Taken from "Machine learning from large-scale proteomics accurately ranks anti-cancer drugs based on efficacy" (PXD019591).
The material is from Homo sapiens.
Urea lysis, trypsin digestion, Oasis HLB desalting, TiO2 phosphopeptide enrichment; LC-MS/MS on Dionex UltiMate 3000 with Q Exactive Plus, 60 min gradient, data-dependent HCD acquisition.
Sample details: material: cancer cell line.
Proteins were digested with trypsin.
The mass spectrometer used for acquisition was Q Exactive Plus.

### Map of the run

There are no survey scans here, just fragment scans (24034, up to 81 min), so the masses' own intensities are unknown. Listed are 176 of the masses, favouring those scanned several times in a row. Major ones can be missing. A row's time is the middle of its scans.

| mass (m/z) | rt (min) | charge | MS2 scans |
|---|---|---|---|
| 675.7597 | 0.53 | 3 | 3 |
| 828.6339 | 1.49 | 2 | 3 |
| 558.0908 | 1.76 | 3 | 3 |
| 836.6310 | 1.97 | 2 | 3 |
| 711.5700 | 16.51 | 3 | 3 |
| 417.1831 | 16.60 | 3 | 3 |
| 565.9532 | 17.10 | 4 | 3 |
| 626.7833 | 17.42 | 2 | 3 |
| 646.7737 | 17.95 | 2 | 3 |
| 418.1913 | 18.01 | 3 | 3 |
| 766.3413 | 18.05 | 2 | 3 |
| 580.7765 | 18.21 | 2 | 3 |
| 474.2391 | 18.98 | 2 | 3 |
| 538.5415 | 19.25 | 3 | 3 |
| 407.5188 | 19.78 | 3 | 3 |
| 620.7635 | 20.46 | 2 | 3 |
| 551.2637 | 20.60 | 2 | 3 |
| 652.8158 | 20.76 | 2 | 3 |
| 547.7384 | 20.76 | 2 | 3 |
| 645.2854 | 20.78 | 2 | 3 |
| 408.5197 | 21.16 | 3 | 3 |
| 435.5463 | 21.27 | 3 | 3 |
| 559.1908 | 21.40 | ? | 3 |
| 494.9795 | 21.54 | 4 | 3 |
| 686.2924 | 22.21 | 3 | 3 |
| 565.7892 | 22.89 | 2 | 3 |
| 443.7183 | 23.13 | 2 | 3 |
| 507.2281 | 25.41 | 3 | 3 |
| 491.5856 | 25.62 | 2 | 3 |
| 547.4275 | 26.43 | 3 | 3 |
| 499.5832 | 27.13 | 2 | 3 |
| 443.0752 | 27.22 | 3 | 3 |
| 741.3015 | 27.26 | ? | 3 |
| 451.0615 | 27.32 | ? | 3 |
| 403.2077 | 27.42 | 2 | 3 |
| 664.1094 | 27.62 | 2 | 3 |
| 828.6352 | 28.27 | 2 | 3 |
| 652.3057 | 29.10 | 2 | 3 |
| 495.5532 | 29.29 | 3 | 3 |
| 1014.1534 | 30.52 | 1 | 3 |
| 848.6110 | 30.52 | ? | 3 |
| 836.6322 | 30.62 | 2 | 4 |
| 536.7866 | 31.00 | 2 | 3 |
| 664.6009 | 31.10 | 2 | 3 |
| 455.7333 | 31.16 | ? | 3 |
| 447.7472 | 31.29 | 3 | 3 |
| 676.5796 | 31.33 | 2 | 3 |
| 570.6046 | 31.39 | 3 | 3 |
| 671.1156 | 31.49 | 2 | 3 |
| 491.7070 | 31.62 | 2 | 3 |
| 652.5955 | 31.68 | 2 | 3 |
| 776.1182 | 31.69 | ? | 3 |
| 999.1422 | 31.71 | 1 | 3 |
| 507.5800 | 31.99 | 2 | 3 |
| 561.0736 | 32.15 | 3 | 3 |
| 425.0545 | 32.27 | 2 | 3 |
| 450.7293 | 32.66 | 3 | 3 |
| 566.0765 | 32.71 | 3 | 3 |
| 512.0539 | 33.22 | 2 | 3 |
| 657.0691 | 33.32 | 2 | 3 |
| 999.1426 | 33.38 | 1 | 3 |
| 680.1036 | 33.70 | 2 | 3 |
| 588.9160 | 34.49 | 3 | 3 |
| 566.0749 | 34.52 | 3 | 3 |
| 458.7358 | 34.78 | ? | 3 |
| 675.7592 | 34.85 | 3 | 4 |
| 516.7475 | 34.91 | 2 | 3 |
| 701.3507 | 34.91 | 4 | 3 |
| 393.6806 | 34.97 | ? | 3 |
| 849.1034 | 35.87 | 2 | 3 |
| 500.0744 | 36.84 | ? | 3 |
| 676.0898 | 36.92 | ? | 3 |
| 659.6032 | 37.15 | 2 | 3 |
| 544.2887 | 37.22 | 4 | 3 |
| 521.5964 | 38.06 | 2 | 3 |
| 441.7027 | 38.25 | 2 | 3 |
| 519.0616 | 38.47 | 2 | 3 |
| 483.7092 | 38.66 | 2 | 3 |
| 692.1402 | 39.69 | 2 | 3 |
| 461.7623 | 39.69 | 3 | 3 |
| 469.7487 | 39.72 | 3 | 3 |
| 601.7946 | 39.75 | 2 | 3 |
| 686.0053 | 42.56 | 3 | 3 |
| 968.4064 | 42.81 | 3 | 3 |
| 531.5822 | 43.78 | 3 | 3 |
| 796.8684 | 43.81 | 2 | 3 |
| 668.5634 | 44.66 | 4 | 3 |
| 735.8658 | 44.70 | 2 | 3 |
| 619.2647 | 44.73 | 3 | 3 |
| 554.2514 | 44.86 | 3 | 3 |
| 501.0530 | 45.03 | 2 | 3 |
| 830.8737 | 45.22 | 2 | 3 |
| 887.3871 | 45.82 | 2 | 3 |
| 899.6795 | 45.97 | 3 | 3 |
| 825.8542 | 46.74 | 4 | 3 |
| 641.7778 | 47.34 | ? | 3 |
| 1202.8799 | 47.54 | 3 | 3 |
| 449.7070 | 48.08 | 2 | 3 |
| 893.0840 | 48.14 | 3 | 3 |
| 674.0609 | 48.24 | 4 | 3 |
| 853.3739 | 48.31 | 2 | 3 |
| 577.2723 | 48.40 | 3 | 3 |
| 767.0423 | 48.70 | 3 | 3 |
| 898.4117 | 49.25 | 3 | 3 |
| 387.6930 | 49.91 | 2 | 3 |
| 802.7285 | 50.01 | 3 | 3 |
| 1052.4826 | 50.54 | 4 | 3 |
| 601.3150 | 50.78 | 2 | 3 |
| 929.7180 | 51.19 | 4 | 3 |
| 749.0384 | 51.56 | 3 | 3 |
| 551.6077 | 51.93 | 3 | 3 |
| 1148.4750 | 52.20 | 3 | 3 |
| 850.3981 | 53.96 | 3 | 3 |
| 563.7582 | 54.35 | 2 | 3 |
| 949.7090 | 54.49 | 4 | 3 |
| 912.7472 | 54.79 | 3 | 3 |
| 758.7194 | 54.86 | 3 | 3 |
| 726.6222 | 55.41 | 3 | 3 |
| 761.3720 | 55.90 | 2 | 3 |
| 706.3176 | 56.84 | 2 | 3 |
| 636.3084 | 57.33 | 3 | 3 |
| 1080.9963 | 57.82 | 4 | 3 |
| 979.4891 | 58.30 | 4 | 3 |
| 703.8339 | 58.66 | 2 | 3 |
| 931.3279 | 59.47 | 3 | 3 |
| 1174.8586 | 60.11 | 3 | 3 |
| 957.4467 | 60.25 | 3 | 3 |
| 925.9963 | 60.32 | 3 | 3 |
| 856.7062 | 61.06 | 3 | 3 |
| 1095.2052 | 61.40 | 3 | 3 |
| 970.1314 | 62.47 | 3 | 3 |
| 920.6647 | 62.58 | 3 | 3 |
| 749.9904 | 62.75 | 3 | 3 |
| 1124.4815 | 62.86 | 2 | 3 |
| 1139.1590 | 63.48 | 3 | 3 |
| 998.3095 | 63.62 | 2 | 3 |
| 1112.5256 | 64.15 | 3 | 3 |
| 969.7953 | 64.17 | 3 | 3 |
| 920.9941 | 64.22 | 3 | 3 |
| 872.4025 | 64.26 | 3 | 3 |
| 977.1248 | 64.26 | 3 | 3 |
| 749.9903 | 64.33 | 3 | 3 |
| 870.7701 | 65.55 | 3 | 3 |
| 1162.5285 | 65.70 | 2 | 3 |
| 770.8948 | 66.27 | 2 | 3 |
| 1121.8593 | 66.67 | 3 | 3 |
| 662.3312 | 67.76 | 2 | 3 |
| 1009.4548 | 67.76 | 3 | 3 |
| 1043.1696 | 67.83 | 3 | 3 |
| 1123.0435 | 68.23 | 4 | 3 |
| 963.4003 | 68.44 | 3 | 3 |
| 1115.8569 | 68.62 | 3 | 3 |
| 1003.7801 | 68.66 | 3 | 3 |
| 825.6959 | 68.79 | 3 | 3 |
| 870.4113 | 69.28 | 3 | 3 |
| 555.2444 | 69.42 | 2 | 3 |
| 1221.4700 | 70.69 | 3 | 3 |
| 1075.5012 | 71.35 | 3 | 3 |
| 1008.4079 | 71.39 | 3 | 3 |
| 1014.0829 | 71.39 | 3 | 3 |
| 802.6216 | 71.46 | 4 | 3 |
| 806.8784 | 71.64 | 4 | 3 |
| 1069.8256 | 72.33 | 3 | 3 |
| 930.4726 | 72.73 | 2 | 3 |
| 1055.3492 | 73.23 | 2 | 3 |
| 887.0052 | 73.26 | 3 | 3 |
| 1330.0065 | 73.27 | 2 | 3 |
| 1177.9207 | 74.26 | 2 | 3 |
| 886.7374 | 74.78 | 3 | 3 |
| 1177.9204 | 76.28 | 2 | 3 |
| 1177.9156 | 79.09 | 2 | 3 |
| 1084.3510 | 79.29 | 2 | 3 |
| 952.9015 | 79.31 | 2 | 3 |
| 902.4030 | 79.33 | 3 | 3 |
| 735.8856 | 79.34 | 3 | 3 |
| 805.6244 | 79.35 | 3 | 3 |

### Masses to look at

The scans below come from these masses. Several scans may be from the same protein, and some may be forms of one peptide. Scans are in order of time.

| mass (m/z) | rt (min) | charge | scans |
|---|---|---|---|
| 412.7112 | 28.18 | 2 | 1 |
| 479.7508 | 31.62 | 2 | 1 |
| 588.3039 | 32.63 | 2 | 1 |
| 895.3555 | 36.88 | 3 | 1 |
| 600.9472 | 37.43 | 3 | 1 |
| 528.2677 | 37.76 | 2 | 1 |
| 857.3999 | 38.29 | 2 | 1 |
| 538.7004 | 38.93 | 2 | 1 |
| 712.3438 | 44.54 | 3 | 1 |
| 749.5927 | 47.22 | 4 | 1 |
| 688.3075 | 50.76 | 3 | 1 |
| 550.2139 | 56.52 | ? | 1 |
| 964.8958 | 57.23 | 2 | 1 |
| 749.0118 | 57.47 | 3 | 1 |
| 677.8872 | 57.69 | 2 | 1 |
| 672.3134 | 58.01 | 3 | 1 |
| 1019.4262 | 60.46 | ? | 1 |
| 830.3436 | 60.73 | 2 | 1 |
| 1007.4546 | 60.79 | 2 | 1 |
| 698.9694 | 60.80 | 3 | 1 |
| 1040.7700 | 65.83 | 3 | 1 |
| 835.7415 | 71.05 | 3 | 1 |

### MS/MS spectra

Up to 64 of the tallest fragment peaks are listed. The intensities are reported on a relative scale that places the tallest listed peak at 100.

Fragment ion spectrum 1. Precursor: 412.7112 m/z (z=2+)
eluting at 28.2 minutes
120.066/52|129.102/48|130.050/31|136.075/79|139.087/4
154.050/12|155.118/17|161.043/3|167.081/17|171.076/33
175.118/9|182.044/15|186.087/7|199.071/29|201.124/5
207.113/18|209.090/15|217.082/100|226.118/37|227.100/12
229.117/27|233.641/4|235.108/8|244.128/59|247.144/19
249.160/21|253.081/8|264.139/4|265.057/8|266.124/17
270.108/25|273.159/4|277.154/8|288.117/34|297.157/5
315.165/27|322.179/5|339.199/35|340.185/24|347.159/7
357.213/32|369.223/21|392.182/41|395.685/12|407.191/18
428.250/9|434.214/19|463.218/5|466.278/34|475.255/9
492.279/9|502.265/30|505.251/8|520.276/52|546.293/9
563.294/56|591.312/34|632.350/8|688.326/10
Peak identities:
120.066 → y1 +T
244.128 → b2 +KD
357.213 → b3 +L
520.276 → b4 +Y
591.312 → b5 +A
217.082 → y2-NH3
288.117 → y3-NH3
226.118 → b2-H2O
227.100 → b2-NH3
339.199 → b3-H2O
340.185 → b3-NH3
502.265 → b4-H2O
688.326 → b6-NH3
492.279 → a4
186.087 → AN internal
201.124 → DL-CO internal
207.113 → YA-CO internal
229.117 → DL internal
235.108 → YA internal
249.160 → LY-CO internal
277.154 → LY internal
392.182 → DLY internal
463.218 → DLYA internal
136.075 → Imm-Y
Sequence: KDLYANT, 95%
Source protein: Actin, cytoplasmic 2 (ACTG1, P63261) (or a close relative)

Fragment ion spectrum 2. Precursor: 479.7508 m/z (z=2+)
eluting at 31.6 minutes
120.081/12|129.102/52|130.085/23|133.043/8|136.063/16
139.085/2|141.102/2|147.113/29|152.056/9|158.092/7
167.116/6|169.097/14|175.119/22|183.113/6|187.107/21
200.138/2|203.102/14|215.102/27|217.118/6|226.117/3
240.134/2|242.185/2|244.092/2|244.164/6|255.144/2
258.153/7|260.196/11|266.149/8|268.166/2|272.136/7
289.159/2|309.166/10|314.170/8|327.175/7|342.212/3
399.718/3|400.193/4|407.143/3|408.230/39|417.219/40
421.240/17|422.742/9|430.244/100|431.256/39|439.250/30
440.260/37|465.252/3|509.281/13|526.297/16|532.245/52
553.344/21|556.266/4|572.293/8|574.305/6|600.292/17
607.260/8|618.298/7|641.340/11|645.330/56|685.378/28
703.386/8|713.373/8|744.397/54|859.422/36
Peak identities:
175.119 → y1 +R
289.159 → y2 +N
417.219 → y3 +Q
532.245 → y4 +D
645.330 → y5 +I
744.397 → y6 +V
859.422 → y7 +D
215.102 → b2 +VD
314.170 → b3 +V
158.092 → y1-NH3
272.136 → y2-NH3
400.193 → y3-NH3
187.107 → a2
Sequence: VDVIDQNR, 99%
Source protein: Large ribosomal subunit protein eL14 (RPL14, P50914)

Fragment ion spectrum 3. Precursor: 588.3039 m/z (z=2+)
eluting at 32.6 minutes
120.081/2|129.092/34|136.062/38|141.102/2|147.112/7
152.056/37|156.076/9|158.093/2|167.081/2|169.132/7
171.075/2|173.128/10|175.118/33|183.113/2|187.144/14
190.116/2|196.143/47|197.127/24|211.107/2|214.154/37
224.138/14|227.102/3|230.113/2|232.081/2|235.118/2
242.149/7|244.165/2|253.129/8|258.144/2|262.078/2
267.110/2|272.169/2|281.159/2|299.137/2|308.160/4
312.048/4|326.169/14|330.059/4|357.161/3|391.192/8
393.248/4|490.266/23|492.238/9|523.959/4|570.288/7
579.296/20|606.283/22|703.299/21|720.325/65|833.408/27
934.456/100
Peak identities:
175.118 → y1 +R
391.192 → y3 +TD
492.238 → y4 +T
606.283 → y5 +N
720.325 → y6 +N
833.408 → y7 +L
934.456 → y8 +T
242.149 → b2 +QI
158.093 → y1-NH3
703.299 → y6-NH3
224.138 → b2-H2O
326.169 → b3-NH3
214.154 → a2
579.296 → parent-H2O²⁺
Sequence: QITLNNTTDR, 99%
Source protein: AP-3 complex subunit beta-1 (AP3B1, O00203)

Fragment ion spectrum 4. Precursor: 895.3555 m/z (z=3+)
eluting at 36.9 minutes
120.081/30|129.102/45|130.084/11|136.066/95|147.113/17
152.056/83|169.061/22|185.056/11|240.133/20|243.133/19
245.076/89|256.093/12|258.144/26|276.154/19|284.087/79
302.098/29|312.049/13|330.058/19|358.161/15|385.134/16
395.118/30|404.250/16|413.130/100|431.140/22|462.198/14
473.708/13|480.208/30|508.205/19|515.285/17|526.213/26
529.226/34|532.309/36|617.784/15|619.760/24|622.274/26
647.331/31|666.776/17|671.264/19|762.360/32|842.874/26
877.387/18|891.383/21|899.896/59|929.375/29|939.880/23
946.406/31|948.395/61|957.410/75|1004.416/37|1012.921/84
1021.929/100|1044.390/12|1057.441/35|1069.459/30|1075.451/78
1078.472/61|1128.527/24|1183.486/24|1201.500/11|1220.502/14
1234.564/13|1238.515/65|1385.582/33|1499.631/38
Peak identities:
147.113 → y1 +K
276.154 → y2 +E
404.250 → y3 +K
532.309 → y4 +Q
647.331 → y5 +D
762.360 → y6 +D
877.387 → y7 +D
1044.390 → y8 +S[Phospho]
302.098 → b3 +EGD
431.140 → b4 +E
1201.500 → b11
129.102 → y1-H2O
130.084 → y1-NH3
258.144 → y2-H2O
515.285 → y4-NH3
946.406 → y8-H3PO4
473.708 → y8-H3PO4²⁺
1075.451 → y9-H3PO4
1238.515 → y10-H3PO4
619.760 → y10-H3PO4²⁺
1385.582 → y11-H3PO4
1499.631 → y12-H3PO4
842.874 → y14-H3PO4²⁺
899.896 → y15-H3PO4²⁺
939.880 → y15-H2O²⁺
957.410 → y16-H3PO4²⁺
1021.929 → y17-H3PO4²⁺
1078.472 → y18-H3PO4²⁺
169.061 → b2-H2O
284.087 → b3-H2O
413.130 → b4-H2O
526.213 → b5-H2O
1183.486 → b11-H2O
243.133 → EL internal
245.076 → DE internal
358.161 → DEL internal
120.081 → Imm-F
Sequence: EGDELEDNGKNFYES[Phospho]DDDQKEK, 99%
Source protein: AP-3 complex subunit beta-1 (AP3B1, O00203)

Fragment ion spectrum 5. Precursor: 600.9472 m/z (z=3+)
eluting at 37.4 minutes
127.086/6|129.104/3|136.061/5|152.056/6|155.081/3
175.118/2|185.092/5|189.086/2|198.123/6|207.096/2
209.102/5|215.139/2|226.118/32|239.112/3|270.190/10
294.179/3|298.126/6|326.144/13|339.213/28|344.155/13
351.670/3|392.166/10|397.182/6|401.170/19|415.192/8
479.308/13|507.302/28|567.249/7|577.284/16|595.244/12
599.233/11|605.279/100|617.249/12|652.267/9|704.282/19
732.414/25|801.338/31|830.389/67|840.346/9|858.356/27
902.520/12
Peak identities:
207.096 → y2 +TS
344.155 → y3 +H
415.192 → y4 +A
617.249 → y6 +SD
704.282 → y7 +S
801.338 → y8 +P
401.170 → y8²⁺
858.356 → y9 +G
270.190 → b2 +RL
605.279 → b5 +S[Phospho]PA
351.670 → b6²⁺ +P
830.389 → b7 +Q
189.086 → y2-H2O
326.144 → y3-H2O
397.182 → y4-H2O
392.166 → y8-H2O²⁺
840.346 → y9-H2O
127.086 → b2-NH3²⁺
339.213 → b3-H3PO4
507.302 → b5-H3PO4
732.414 → b7-H3PO4
902.520 → b9-H3PO4
577.284 → a5
155.081 → GP internal
185.092 → PS internal
198.123 → PQ-CO internal
209.102 → AH internal
226.118 → PQ internal
239.112 → HT internal
595.244 → PSSDAH internal
Sequence: RLS[Phospho]PAPQLGPSSDAHTS, 99%
Source protein: SUN domain-containing protein 2 (SUN2, Q9UH99)

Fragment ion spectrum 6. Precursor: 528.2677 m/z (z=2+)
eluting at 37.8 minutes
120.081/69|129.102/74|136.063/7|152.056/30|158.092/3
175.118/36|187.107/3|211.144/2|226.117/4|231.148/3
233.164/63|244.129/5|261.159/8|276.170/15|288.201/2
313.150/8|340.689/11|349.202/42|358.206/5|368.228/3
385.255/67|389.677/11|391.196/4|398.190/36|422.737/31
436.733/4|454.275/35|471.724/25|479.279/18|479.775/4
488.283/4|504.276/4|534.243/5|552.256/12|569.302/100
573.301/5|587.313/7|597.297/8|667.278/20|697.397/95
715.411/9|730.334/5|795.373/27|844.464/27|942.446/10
Peak identities:
175.118 → y1 +R
288.201 → y2 +L
385.255 → y3 +P
552.256 → y4 +S[Phospho]
667.278 → y5 +D
795.373 → y6 +K
398.190 → y6²⁺
942.446 → y7 +F
471.724 → y7²⁺
261.159 → b2 +LF
504.276 → b4 +KD
158.092 → y1-NH3
368.228 → y3-NH3
454.275 → y4-H3PO4
534.243 → y4-H2O
569.302 → y5-H3PO4
697.397 → y6-H3PO4
349.202 → y6-H3PO4²⁺
389.677 → y6-NH3²⁺
844.464 → y7-H3PO4
422.737 → y7-H3PO4²⁺
244.129 → b4-NH3²⁺
573.301 → b5-H3PO4
233.164 → a2
479.279 → parent-H3PO4²⁺
211.144 → PL internal
276.170 → FK internal
391.196 → FKD internal
120.081 → Imm-F
Sequence: LFKDS[Phospho]PLR, 99%
Source protein: SUN domain-containing protein 2 (SUN2, Q9UH99)

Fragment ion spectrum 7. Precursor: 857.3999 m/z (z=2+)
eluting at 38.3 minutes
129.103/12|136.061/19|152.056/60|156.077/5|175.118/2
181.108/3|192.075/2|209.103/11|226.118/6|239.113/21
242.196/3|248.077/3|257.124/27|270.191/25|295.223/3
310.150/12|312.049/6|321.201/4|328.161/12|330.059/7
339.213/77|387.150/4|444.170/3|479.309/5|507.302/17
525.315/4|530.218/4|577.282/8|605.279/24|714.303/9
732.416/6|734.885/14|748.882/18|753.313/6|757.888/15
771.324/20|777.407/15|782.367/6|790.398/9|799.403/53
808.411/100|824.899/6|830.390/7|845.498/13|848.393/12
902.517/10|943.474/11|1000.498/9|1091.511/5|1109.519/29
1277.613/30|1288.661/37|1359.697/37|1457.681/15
Relative to scan 5, this peptide measures about 87.03 Da lighter. Shared peaks include scan 5's b2, b5 and b7. Moved by the same mass: that scan's y3 to 257.124 (y2 here), y4 to 328.161 (y3 here), y6 to 530.218 (y5 here), y8 to 714.303 (y7 here), y9 to 771.324 (y8 here).
Peak identities:
257.124 → y2 +HT
328.161 → y3 +A
530.218 → y5 +SD
714.303 → y7 +PS
771.324 → y8 +G
1109.519 → y11 +PQL
1277.613 → y13 +PA
270.191 → b2 +RL
605.279 → b5 +S[Phospho]PA
830.390 → b7 +PQ
943.474 → b8 +L
1000.498 → b9 +G
1457.681 → b14
239.113 → y2-H2O
310.150 → y3-H2O
753.313 → y8-H2O
1091.511 → y11-H2O
339.213 → b3-H3PO4
507.302 → b5-H3PO4
732.416 → b7-H3PO4
845.498 → b8-H3PO4
902.517 → b9-H3PO4
1288.661 → b13-H3PO4
1359.697 → b14-H3PO4
748.882 → b15-H3PO4²⁺
242.196 → a2
577.282 → a5
808.411 → parent-H3PO4²⁺
848.393 → parent-H2O²⁺
181.108 → AH-CO internal
209.103 → AH internal
226.118 → PQ internal
387.150 → PSSD internal
Sequence: RLS[Phospho]PAPQLGPSSDAHT, 99%
Source protein: SUN domain-containing protein 2 (SUN2, Q9UH99)

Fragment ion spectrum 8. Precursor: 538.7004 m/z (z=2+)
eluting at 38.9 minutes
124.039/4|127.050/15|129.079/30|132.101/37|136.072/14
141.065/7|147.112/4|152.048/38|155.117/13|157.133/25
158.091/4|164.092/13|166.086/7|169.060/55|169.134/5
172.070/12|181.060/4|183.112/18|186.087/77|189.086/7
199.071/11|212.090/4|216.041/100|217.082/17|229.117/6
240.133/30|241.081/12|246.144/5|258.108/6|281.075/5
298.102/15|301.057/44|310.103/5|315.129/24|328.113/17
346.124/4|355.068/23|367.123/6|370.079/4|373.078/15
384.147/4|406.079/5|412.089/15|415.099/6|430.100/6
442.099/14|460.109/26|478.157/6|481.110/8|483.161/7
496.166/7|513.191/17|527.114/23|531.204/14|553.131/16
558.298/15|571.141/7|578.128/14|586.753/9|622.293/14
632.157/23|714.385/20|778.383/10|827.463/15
Peak identities:
132.101 → y1 +I
246.144 → y2 +N
186.087 → b2 +GQ
315.129 → b3 +E
531.204 → b5 +SE
229.117 → y2-NH3
169.060 → b2-NH3
298.102 → b3-NH3
384.147 → b4-H2O
513.191 → b5-H2O
158.091 → a2
328.113 → ESE-H2O internal
346.124 → ESE internal
412.089 → EY[Phospho]G-H2O internal
415.099 → Y[Phospho]GN internal
430.100 → EY[Phospho]G internal
442.099 → SEY[Phospho]-H2O internal
460.109 → SEY[Phospho] internal
216.041 → Imm-Y(ph)
Sequence: GQESEY[Phospho]GNI, 75%; alternatively GQES[Phospho]EYGNI, 20%
The site of the modification is ambiguous.
Source protein: Tyrosine-protein phosphatase non-receptor type 6 (PTPN6, P29350)

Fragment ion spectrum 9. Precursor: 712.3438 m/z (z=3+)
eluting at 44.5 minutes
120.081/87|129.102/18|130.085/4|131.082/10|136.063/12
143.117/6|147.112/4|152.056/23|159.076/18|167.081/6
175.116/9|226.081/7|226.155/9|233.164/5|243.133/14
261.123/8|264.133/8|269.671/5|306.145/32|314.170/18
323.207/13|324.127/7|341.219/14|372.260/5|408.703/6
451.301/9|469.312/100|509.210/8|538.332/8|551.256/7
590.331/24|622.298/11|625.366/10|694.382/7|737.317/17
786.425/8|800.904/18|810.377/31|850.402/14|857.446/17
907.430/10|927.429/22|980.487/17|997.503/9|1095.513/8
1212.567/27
Peak identities:
147.112 → y1 +K
372.260 → y3 +PK
469.312 → y4 +P
810.377 → y7 +SSS[Phospho]
980.487 → y9 +GL
1095.513 → y10 +D
159.076 → b2 +TG
306.145 → b3 +F
927.429 → b9
1212.567 → b12 +LDG
129.102 → y1-H2O
130.085 → y1-NH3
451.301 → y4-H2O
538.332 → y5-H3PO4
269.671 → y5-H3PO4²⁺
625.366 → y6-H3PO4
131.082 → a2
226.155 → PK internal
323.207 → PPK internal
324.127 → GEH internal
120.081 → Imm-F
Sequence: TGFLGEHGQLDGLSSS[Phospho]PPKK, 98%
Source protein: UBX domain-containing protein 7 (UBXN7, O94888)

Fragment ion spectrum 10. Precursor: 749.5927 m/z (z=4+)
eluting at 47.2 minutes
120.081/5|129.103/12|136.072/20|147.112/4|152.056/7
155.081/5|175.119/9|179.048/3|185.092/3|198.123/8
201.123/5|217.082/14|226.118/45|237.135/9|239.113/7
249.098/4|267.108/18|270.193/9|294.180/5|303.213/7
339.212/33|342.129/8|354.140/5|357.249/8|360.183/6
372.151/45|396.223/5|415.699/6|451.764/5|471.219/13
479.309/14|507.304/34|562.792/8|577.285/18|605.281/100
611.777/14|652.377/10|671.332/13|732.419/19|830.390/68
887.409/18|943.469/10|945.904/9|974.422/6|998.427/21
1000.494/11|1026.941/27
Relative to scan 5, this peptide measures about 1194.52 Da heavier. Shared peaks include scan 5's b2, b5 and b7. Shifted by that mass, divided by the ion's charge: that scan's y8²⁺ to 998.427 (y18²⁺ here).
Peak identities:
372.151 → y3 +HES
471.219 → y4 +V
671.332 → y6 +SL
887.409 → y8 +SE
998.427 → y18²⁺
1026.941 → y19²⁺ +G
270.193 → b2 +RL
605.281 → b5 +S[Phospho]PA
830.390 → b7 +PQ
415.699 → b7²⁺
943.469 → b8 +L
1000.494 → b9 +G
217.082 → y2-H2O
354.140 → y3-H2O
339.212 → b3-H3PO4
507.304 → b5-H3PO4
732.419 → b7-H3PO4
451.764 → b9-H3PO4²⁺
577.285 → a5
155.081 → GP internal
185.092 → PS internal
198.123 → PQ-CO internal
201.123 → SL internal
226.118 → PQ internal
237.135 → VH internal
239.113 → HT internal
249.098 → HE-H2O internal
267.108 → HE internal
396.223 → PQLG internal
Sequence: RLS[Phospho]PAPQLGPSSDAHTSYYSESLVHES, 90%
Source protein: SUN domain-containing protein 2 (SUN2, Q9UH99)

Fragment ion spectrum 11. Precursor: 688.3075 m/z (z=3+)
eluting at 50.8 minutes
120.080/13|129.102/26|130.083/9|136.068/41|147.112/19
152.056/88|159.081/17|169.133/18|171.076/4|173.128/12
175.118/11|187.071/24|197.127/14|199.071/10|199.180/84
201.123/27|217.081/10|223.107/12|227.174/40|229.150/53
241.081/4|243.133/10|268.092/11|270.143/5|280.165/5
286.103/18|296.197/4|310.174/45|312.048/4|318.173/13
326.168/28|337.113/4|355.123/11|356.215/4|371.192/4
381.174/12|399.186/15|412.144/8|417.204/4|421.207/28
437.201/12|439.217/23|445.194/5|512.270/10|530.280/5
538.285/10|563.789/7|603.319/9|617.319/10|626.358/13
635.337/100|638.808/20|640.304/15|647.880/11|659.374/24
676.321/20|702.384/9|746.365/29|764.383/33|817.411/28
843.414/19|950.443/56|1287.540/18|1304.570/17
Peak identities:
147.112 → y1 +K
310.174 → y2 +Y
439.217 → y3 +E
538.285 → y4 +V
635.337 → y5 +P
318.173 → y5²⁺
764.383 → y6 +E
950.443 → y8 +GE
227.174 → b2 +LL
356.215 → b3 +E
530.280 → b5 +SS
129.102 → y1-H2O
421.207 → y3-H2O
746.365 → y6-H2O
512.270 → b5-H2O
199.180 → a2
169.133 → PV-CO internal
173.128 → SL-CO internal
187.071 → EG internal
197.127 → PV internal
199.071 → ES-H2O internal
201.123 → SL internal
217.081 → ES internal
243.133 → LE internal
326.168 → EPV internal
Sequence: LLESSLS[Phospho]SSEGEEPVEYK, 40%; alternatively LLESSLSS[Phospho]SEGEEPVEYK, 30%; alternatively LLESSLSSS[Phospho]EGEEPVEYK, 20%
The site of the modification is ambiguous.
Source protein: Integrin alpha-5 (ITGA5, P08648)

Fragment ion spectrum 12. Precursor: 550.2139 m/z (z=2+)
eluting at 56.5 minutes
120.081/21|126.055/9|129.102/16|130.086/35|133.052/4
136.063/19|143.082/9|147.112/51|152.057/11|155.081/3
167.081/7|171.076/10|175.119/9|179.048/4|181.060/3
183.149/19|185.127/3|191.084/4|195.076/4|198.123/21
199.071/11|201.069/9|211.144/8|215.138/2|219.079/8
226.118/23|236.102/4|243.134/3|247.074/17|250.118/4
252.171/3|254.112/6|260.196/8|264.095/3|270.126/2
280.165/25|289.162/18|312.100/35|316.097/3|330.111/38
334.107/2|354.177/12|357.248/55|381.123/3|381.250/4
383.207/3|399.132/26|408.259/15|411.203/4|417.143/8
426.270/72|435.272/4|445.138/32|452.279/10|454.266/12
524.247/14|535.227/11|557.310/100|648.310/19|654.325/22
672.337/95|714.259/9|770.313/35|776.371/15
Peak identities:
147.112 → y1 +K
260.196 → y2 +I
357.248 → y3 +P
524.247 → y4 +S[Phospho]
770.313 → y6 +DM
199.071 → b2 +[Gln->pyro-Glu]-QS
330.111 → b3 +M
445.138 → b4 +D
129.102 → y1-H2O
130.086 → y1-NH3
426.270 → y4-H3PO4
254.112 → y4-NH3²⁺
557.310 → y5-H3PO4
672.337 → y6-H3PO4
181.060 → b2-H2O
312.100 → b3-H2O
171.076 → a2
417.143 → a4
183.149 → PI-CO internal
191.084 → SM-CO internal
201.069 → SM-H2O internal
211.144 → PI internal
219.079 → SM internal
247.074 → MD internal
316.097 → SMD-H2O internal
334.107 → SMD internal
Sequence: [Gln->pyro-Glu]-QSMDMS[Phospho]PIK, 99%
Source protein: ATP-dependent RNA helicase DHX8 (DHX8, Q14562)

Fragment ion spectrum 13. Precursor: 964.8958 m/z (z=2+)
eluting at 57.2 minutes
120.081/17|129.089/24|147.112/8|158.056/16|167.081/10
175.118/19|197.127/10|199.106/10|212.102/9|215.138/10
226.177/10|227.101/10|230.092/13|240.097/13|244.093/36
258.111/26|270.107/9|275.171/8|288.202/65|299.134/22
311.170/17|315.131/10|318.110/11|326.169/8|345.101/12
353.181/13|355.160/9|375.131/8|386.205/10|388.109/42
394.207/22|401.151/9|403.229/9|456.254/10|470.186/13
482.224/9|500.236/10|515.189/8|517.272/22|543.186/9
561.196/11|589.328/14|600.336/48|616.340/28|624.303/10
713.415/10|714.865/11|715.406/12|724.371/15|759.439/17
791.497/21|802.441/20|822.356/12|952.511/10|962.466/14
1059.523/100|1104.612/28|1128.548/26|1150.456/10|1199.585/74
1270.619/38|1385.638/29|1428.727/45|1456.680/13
Peak identities:
175.118 → y1 +R
288.202 → y2 +L
403.229 → y3 +D
517.272 → y4 +N
616.340 → y5 +V
715.406 → y6 +V
802.441 → y7 +S
962.466 → y8 +C[Carbamidomethyl]
1059.523 → y9 +P
244.093 → b3 +AGD
375.131 → b4 +M
561.196 → b6 +AD
386.205 → y3-NH3
1128.548 → y10-H3PO4
1199.585 → y11-H3PO4
1270.619 → y12-H3PO4
1385.638 → y13-H3PO4
1456.680 → y14-H3PO4
543.186 → b6-H2O
318.110 → DMA internal
Sequence: AGDMADAAS[Phospho]PC[Carbamidomethyl]SVVNDLR, 99%
Source protein: Thimet oligopeptidase (THOP1, P52888)

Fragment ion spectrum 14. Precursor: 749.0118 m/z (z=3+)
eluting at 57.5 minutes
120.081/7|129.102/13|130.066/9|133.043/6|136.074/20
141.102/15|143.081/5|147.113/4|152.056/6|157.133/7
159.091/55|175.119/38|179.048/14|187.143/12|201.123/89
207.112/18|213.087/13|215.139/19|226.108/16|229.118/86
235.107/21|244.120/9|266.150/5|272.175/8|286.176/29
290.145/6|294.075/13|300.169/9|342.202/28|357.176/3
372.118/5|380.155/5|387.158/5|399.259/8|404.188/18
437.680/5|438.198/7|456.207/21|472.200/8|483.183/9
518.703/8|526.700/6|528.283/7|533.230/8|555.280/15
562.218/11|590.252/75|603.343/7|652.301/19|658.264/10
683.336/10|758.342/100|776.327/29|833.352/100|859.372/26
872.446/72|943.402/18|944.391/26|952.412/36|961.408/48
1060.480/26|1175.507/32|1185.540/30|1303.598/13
Peak identities:
175.119 → y1 +R
290.145 → y2 +D
404.188 → y3 +N
533.230 → y4 +E
590.252 → y5 +G
776.327 → y6 +W
833.352 → y7 +G
961.408 → y8 +Q
1060.480 → y9 +V
1175.507 → y10 +D
1303.598 → y11 +K
652.301 → y11²⁺
758.342 → y13²⁺ +PD
859.372 → y15²⁺ +SD
952.412 → y16²⁺ +W
229.118 → b2 +DL
342.202 → b3 +L
528.283 → b4 +W
1185.540 → b10
387.158 → y3-NH3
380.155 → y6-NH3²⁺
943.402 → y8-H2O
944.391 → y8-NH3
472.200 → y8-H2O²⁺
201.123 → a2
213.087 → DP internal
272.175 → LW-CO internal
300.169 → LW internal
456.207 → DPDK internal
555.280 → PDKDV internal
683.336 → PDKDVQ internal
159.091 → Imm-W
Sequence: DLLWSDPDKDVQGWGENDR, 99%
Source protein: Serine/threonine-protein phosphatase PP1-alpha catalytic subunit (PPP1CA, P62136) (or a close relative)

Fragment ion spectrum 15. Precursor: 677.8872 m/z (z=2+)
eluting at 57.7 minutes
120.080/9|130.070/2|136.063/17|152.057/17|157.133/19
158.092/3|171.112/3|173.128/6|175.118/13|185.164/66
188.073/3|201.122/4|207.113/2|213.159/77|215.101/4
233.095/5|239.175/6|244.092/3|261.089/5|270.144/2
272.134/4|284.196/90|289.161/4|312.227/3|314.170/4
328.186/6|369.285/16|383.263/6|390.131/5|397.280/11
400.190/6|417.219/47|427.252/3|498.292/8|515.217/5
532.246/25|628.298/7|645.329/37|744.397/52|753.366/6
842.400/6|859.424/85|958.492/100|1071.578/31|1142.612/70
Against scan 2, the neutral mass is about 396.27 Da heavier. Shared peaks include scan 2's y1, y2, y3, y4, y5, y6 and y7.
Peak identities:
175.118 → y1 +R
289.161 → y2 +N
417.219 → y3 +Q
532.246 → y4 +D
645.329 → y5 +I
744.397 → y6 +V
859.424 → y7 +D
958.492 → y8 +V
1071.578 → y9 +I
1142.612 → y10 +A
213.159 → b2 +LV
284.196 → b3 +A
397.280 → b4 +I
158.092 → y1-NH3
272.134 → y2-NH3
400.190 → y3-NH3
515.217 → y4-NH3
628.298 → y5-NH3
842.400 → y7-NH3
185.164 → a2
369.285 → a4
171.112 → VA internal
215.101 → VD internal
244.092 → DQ internal
314.170 → VDV internal
328.186 → IVD internal
383.263 → VAIV internal
427.252 → IVDV internal
Sequence: LVAIVDVIDQNR, 99%
Source protein: Large ribosomal subunit protein eL14 (RPL14, P50914)

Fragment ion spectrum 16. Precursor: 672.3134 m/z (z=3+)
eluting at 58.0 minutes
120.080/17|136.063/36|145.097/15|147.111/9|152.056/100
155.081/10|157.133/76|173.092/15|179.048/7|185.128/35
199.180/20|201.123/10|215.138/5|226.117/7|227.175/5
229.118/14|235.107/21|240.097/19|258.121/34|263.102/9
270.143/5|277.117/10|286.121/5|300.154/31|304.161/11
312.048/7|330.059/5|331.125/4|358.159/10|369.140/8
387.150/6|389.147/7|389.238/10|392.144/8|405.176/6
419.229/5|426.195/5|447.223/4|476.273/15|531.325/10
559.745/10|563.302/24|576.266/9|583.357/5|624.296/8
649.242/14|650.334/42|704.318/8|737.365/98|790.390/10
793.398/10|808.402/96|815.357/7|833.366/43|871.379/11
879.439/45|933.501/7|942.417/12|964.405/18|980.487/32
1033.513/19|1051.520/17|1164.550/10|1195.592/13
Peak identities:
147.111 → y1 +K
389.238 → y3 +LE
476.273 → y4 +S
563.302 → y5 +S
650.334 → y6 +S
737.365 → y7 +S
808.402 → y8 +A
879.439 → y9 +A
980.487 → y10 +T
1051.520 → y11 +A
185.128 → b2 +AL
300.154 → b3 +D
447.223 → b4 +F
576.266 → b5 +E
704.318 → b6 +Q
833.366 → b7 +E
964.405 → b8 +M
790.390 → y8-H2O
1033.513 → y11-H2O
1164.550 → y12-H2O
815.357 → b7-H2O
157.133 → a2
419.229 → a4
145.097 → AT-CO internal
155.081 → AT-H2O internal
173.092 → AT internal
201.123 → SL internal
229.118 → LD internal
235.107 → DF-CO internal
263.102 → DF internal
277.117 → FE internal
369.140 → EQE-H2O internal
387.150 → EQE internal
389.147 → QEM internal
392.144 → DFE internal
405.176 → FEQ internal
120.080 → Imm-F
Sequence: ALDFEQEMATAASSSSLEK, 99%
Source protein: Actin, cytoplasmic 2 (ACTG1, P63261) (or a close relative)

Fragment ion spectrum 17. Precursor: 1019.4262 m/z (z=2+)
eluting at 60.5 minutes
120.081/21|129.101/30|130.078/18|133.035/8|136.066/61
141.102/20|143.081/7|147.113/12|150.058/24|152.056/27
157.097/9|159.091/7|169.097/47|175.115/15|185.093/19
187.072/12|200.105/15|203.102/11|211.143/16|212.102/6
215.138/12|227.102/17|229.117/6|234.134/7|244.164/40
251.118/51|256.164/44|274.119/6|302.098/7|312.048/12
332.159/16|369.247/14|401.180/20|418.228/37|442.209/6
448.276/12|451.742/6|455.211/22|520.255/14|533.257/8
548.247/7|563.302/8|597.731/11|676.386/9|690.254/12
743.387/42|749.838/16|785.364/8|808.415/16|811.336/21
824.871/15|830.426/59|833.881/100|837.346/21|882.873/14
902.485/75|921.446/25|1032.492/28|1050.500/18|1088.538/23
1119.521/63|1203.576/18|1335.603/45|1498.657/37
Peak identities:
147.113 → y1 +K
244.164 → y2 +P
418.228 → y4 +SS
533.257 → y5 +D
743.387 → y7 +PL
830.426 → y8 +S
1032.492 → y10 +SD
1119.521 → y11 +S
882.873 → y16²⁺
274.119 → b2 +WS
442.209 → b4 +PA
129.101 → y1-H2O
1335.603 → y13-H3PO4
1498.657 → y14-H3PO4
749.838 → y14-H3PO4²⁺
785.364 → y15-H3PO4²⁺
833.881 → y16-H3PO4²⁺
332.159 → PAY internal
120.081 → Imm-F
159.091 → Imm-W
Sequence: WSPAYS[Phospho]FSSDSPLDSSPK, 99%
Source protein: Diacylglycerol lipase-beta (DAGLB, Q8NCG7)

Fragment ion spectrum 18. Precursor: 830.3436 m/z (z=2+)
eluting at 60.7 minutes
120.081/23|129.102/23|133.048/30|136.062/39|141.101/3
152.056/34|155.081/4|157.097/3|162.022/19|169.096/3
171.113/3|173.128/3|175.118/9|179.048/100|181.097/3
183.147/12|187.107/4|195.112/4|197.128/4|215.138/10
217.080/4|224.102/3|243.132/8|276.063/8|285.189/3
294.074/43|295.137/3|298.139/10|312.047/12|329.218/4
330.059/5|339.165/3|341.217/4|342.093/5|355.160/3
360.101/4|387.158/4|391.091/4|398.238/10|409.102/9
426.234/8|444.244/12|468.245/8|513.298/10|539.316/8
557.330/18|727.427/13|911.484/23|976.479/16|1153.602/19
Peak identities:
179.048 → y1 +C[Carbamidomethyl]
294.074 → y2 +D
409.102 → y3 +D
329.218 → b3 +KTV
444.244 → b4 +D
557.330 → b5 +L
727.427 → b7 +GI
276.063 → y2-H2O
391.091 → y3-H2O
426.234 → b4-H2O
539.316 → b5-H2O
911.484 → b9-H3PO4
1153.602 → b11-H3PO4
171.113 → LG internal
215.138 → LE-CO internal
243.132 → LE internal
342.093 → EDD-H2O internal
360.101 → EDD internal
Sequence: KTVDLGIS[Phospho]DLEDDC[Carbamidomethyl], 99%
Source protein: ATP-dependent RNA helicase DDX55 (DDX55, Q8NHQ9)

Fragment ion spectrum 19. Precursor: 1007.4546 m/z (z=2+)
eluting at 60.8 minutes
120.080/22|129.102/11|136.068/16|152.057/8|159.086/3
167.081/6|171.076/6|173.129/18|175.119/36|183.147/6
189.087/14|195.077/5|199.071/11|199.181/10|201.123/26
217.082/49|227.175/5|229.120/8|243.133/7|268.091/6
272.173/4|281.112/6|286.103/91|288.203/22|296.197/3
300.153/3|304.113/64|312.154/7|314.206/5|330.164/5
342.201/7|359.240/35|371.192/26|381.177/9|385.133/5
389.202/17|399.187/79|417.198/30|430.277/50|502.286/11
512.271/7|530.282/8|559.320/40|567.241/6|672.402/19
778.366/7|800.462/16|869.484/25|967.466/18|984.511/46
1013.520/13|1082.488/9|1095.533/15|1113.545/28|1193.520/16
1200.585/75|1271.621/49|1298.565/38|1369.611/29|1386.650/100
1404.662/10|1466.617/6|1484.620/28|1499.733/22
Peak identities:
175.119 → y1 +R
288.203 → y2 +I
359.240 → y3 +A
430.277 → y4 +A
559.320 → y5 +E
672.402 → y6 +L
800.462 → y7 +Q
967.466 → y8 +S[Phospho]
1082.488 → y9 +D
1298.565 → y11 +SE
1369.611 → y12 +A
1484.620 → y13 +D
217.082 → b2 +SE
304.113 → b3 +S
417.198 → b4 +L
530.282 → b5 +I
869.484 → y8-H3PO4
984.511 → y9-H3PO4
1113.545 → y10-H3PO4
1193.520 → y10-H2O
1200.585 → y11-H3PO4
1271.621 → y12-H3PO4
1386.650 → y13-H3PO4
1466.617 → y13-H2O
1499.733 → y14-H3PO4
199.071 → b2-H2O
286.103 → b3-H2O
399.187 → b4-H2O
512.271 → b5-H2O
189.087 → a2
389.202 → a4
502.286 → a5
173.129 → SL-CO internal
199.181 → LI-CO internal
201.123 → SL internal
227.175 → LI internal
229.120 → ID internal
243.133 → LE internal
296.197 → SLI-H2O internal
300.153 → IDA internal
312.154 → ESL-H2O internal
314.206 → SLI internal
330.164 → ESL internal
342.201 → LID internal
371.192 → QLE internal
Sequence: SESLIDASEDS[Phospho]QLEAAIR, 99%
Source protein: UBX domain-containing protein 7 (UBXN7, O94888)

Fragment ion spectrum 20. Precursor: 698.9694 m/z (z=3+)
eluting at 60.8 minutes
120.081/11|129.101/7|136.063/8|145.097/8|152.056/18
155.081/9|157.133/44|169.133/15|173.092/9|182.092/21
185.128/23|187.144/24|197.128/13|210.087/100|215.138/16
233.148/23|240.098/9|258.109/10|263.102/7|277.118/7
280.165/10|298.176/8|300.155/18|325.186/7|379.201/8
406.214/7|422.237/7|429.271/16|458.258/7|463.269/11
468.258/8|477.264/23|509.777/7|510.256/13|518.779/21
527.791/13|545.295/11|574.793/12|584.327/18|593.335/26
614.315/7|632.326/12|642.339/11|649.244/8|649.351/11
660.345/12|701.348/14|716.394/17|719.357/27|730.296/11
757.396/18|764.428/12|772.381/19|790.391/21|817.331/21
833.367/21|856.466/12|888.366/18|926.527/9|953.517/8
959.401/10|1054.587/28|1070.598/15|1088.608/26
Relative to scan 16, the neutral mass is about 79.97 Da heavier. The peaks in common include that scan's b2, b3 and b7. Moved by the same mass: that scan's y6 to 730.296, y7 to 817.331, y8 to 888.366, y9 to 959.401.
Peak identities:
730.296 → y6
817.331 → y7 +S
888.366 → y8 +A
959.401 → y9 +A
185.128 → b2 +AL
300.155 → b3 +D
833.367 → b7
129.101 → y1-H2O
458.258 → y4-H3PO4
545.295 → y5-H3PO4
632.326 → y6-H3PO4
719.357 → y7-H3PO4
790.391 → y8-H3PO4
157.133 → a2
120.081 → Imm-F
Sequence: ALDFEQEMATAASSSS[Phospho]LEK, 90%; alternatively ALDFEQEMATAASSS[Phospho]SLEK, 5%
The site of the modification is ambiguous.
Source protein: Actin, cytoplasmic 2 (ACTG1, P63261) (or a close relative)

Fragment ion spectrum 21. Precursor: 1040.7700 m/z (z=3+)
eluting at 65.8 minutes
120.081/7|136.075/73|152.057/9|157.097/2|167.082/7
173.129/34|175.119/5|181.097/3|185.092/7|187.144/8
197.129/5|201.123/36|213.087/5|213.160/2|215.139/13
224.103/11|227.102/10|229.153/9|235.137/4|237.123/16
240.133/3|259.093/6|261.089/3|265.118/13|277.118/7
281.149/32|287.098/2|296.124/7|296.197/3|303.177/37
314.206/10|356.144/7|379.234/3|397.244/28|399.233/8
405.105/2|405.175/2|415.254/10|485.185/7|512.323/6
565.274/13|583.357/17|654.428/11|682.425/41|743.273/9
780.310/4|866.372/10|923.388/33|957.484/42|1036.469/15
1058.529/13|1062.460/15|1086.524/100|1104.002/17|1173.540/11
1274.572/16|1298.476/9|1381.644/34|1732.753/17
Peak identities:
281.149 → y2 +YV
399.233 → b3 +RLE
512.323 → b4 +L
583.357 → b5 +A
682.425 → b6 +V
957.484 → b8 +C[Carbamidomethyl]D
1086.524 → b9 +E
1381.644 → b12-H3PO4
1062.460 → b18-H3PO4²⁺
654.428 → a6
1058.529 → a9
157.097 → VG internal
227.102 → EP internal
237.123 → TY-CO internal
259.093 → EE internal
261.089 → EM internal
265.118 → TY internal
356.144 → EPE internal
405.105 → C[Carbamidomethyl]DE internal
485.185 → EPEE internal
743.273 → PEEEEE internal
136.075 → Imm-Y
Sequence: RLELAVC[Carbamidomethyl]DEPS[Phospho]EPEEEEEMEVGTTYV, 85%
Source protein: DNA mismatch repair protein Msh6 (MSH6, P52701)

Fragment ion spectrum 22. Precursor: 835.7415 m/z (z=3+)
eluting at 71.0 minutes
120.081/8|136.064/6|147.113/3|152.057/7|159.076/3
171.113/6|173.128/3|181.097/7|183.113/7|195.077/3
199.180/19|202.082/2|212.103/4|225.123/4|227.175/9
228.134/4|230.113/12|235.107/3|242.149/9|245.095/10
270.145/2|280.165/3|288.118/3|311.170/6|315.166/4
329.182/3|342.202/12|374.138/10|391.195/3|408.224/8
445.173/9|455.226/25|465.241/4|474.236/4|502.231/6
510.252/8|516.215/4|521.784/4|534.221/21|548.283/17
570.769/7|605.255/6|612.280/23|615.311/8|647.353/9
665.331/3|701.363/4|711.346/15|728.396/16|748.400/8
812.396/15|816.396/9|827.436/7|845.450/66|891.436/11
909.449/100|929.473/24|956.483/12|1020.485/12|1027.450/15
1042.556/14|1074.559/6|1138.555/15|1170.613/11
Peak identities:
147.113 → y1 +K
408.224 → y3 +NF
612.280 → y5 +GM[Oxidation]
711.346 → y6 +V
812.396 → y7 +T
909.449 → y8 +P
455.226 → y8²⁺
1138.555 → y10 +TQ
227.175 → b2 +LL
342.202 → b3 +D
1027.450 → b9
391.195 → y3-NH3
548.283 → y5-CH4SO
647.353 → y6-CH4SO
748.400 → y7-CH4SO
845.450 → y8-CH4SO
891.436 → y8-H2O
1020.485 → y9-NH3
510.252 → y9-H2O²⁺
1074.559 → y10-CH4SO
615.311 → b6-H3PO4
728.396 → b7-H3PO4
929.473 → b9-H3PO4
1042.556 → b10-H3PO4
1170.613 → b11-H3PO4
199.180 → a2
202.082 → SN internal
212.103 → TQ-H2O internal
228.134 → NL internal
230.113 → TQ internal
242.149 → LQ internal
311.170 → QVT-H2O internal
315.166 → LSN internal
329.182 → QVT internal
502.231 → PTVGM[Oxidation] internal
120.081 → Imm-F
Sequence: LLDFGS[Phospho]LSNLQVTQPTVGM[Oxidation]NFK, 85%; alternatively LLDFGSLS[Phospho]NLQVTQPTVGM[Oxidation]NFK, 15%
The site of the modification is ambiguous.
Source protein: Small ribosomal subunit protein eS17 (RPS17, P08708)

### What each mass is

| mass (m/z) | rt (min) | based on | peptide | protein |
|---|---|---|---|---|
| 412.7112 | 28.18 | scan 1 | KDLYANT | ACTG1 (or a close relative) |
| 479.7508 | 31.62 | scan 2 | VDVIDQNR | RPL14 |
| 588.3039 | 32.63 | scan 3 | QITLNNTTDR | AP3B1 |
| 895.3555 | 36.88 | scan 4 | EGDELEDNGKNFYES[Phospho]DDDQKEK | AP3B1 |
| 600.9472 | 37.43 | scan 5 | RLS[Phospho]PAPQLGPSSDAHTS | SUN2 |
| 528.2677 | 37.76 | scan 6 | LFKDS[Phospho]PLR | SUN2 |
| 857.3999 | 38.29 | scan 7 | RLS[Phospho]PAPQLGPSSDAHT | SUN2 |
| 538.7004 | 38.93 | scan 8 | GQESEY[Phospho]GNI (site uncertain) | PTPN6 |
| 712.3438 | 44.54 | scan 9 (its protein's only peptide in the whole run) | TGFLGEHGQLDGLSSS[Phospho]PPKK | UBXN7 (rests on one peptide) |
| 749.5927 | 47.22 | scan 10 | RLS[Phospho]PAPQLGPSSDAHTSYYSESLVHES | SUN2 |
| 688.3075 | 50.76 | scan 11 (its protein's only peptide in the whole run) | LLESSLS[Phospho]SSEGEEPVEYK (site uncertain) | ITGA5 (rests on one peptide) |
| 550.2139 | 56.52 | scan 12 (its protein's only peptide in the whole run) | [Gln->pyro-Glu]-QSMDMS[Phospho]PIK | DHX8 (rests on one peptide) |
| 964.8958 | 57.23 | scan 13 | AGDMADAAS[Phospho]PC[Carbamidomethyl]SVVNDLR | THOP1 |
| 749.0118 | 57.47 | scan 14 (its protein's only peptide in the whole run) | DLLWSDPDKDVQGWGENDR | PPP1CA (or a close relative) (rests on one peptide) |
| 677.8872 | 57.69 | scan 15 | LVAIVDVIDQNR | RPL14 |
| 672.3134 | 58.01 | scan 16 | ALDFEQEMATAASSSSLEK | ACTG1 (or a close relative) |
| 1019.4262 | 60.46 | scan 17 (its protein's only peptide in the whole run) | WSPAYS[Phospho]FSSDSPLDSSPK | DAGLB (rests on one peptide) |
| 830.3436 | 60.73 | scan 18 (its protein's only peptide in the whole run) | KTVDLGIS[Phospho]DLEDDC[Carbamidomethyl] | DDX55 (rests on one peptide) |
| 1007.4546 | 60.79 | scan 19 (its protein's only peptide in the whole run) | SESLIDASEDS[Phospho]QLEAAIR | UBXN7 (rests on one peptide) |
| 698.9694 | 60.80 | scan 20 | ALDFEQEMATAASSSS[Phospho]LEK (site uncertain) | ACTG1 (or a close relative) |
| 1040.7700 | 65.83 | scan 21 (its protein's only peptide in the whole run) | RLELAVC[Carbamidomethyl]DEPS[Phospho]EPEEEEEMEVGTTYV | MSH6 (rests on one peptide) |
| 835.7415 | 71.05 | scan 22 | LLDFGS[Phospho]LSNLQVTQPTVGM[Oxidation]NFK (site uncertain) | RPS17 |

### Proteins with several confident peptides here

- Scans 1, 16 and 20: 2 peptides of Actin, cytoplasmic 2 (ACTG1, P63261). These scans cover residues 220-238 and 291-297 of its 375 residues. Each could also come from a close relative.
- Scans 2 and 15: 2 peptides of Large ribosomal subunit protein eL14 (RPL14, P50914). These scans cover residues 24-35 of its 215 residues.
- Scans 3 and 4: 2 peptides of AP-3 complex subunit beta-1 (AP3B1, O00203). These scans cover residues 262-283 and 903-912 of its 1094 residues.
- Scans 5, 6, 7 and 10: 4 peptides of SUN domain-containing protein 2 (SUN2, Q9UH99). These scans cover residues 34-41 and 52-78 of its 717 residues.
- Scans 9 and 19: 2 peptides of UBX domain-containing protein 7 (UBXN7, O94888). These scans cover residues 255-274 and 278-295 of its 489 residues.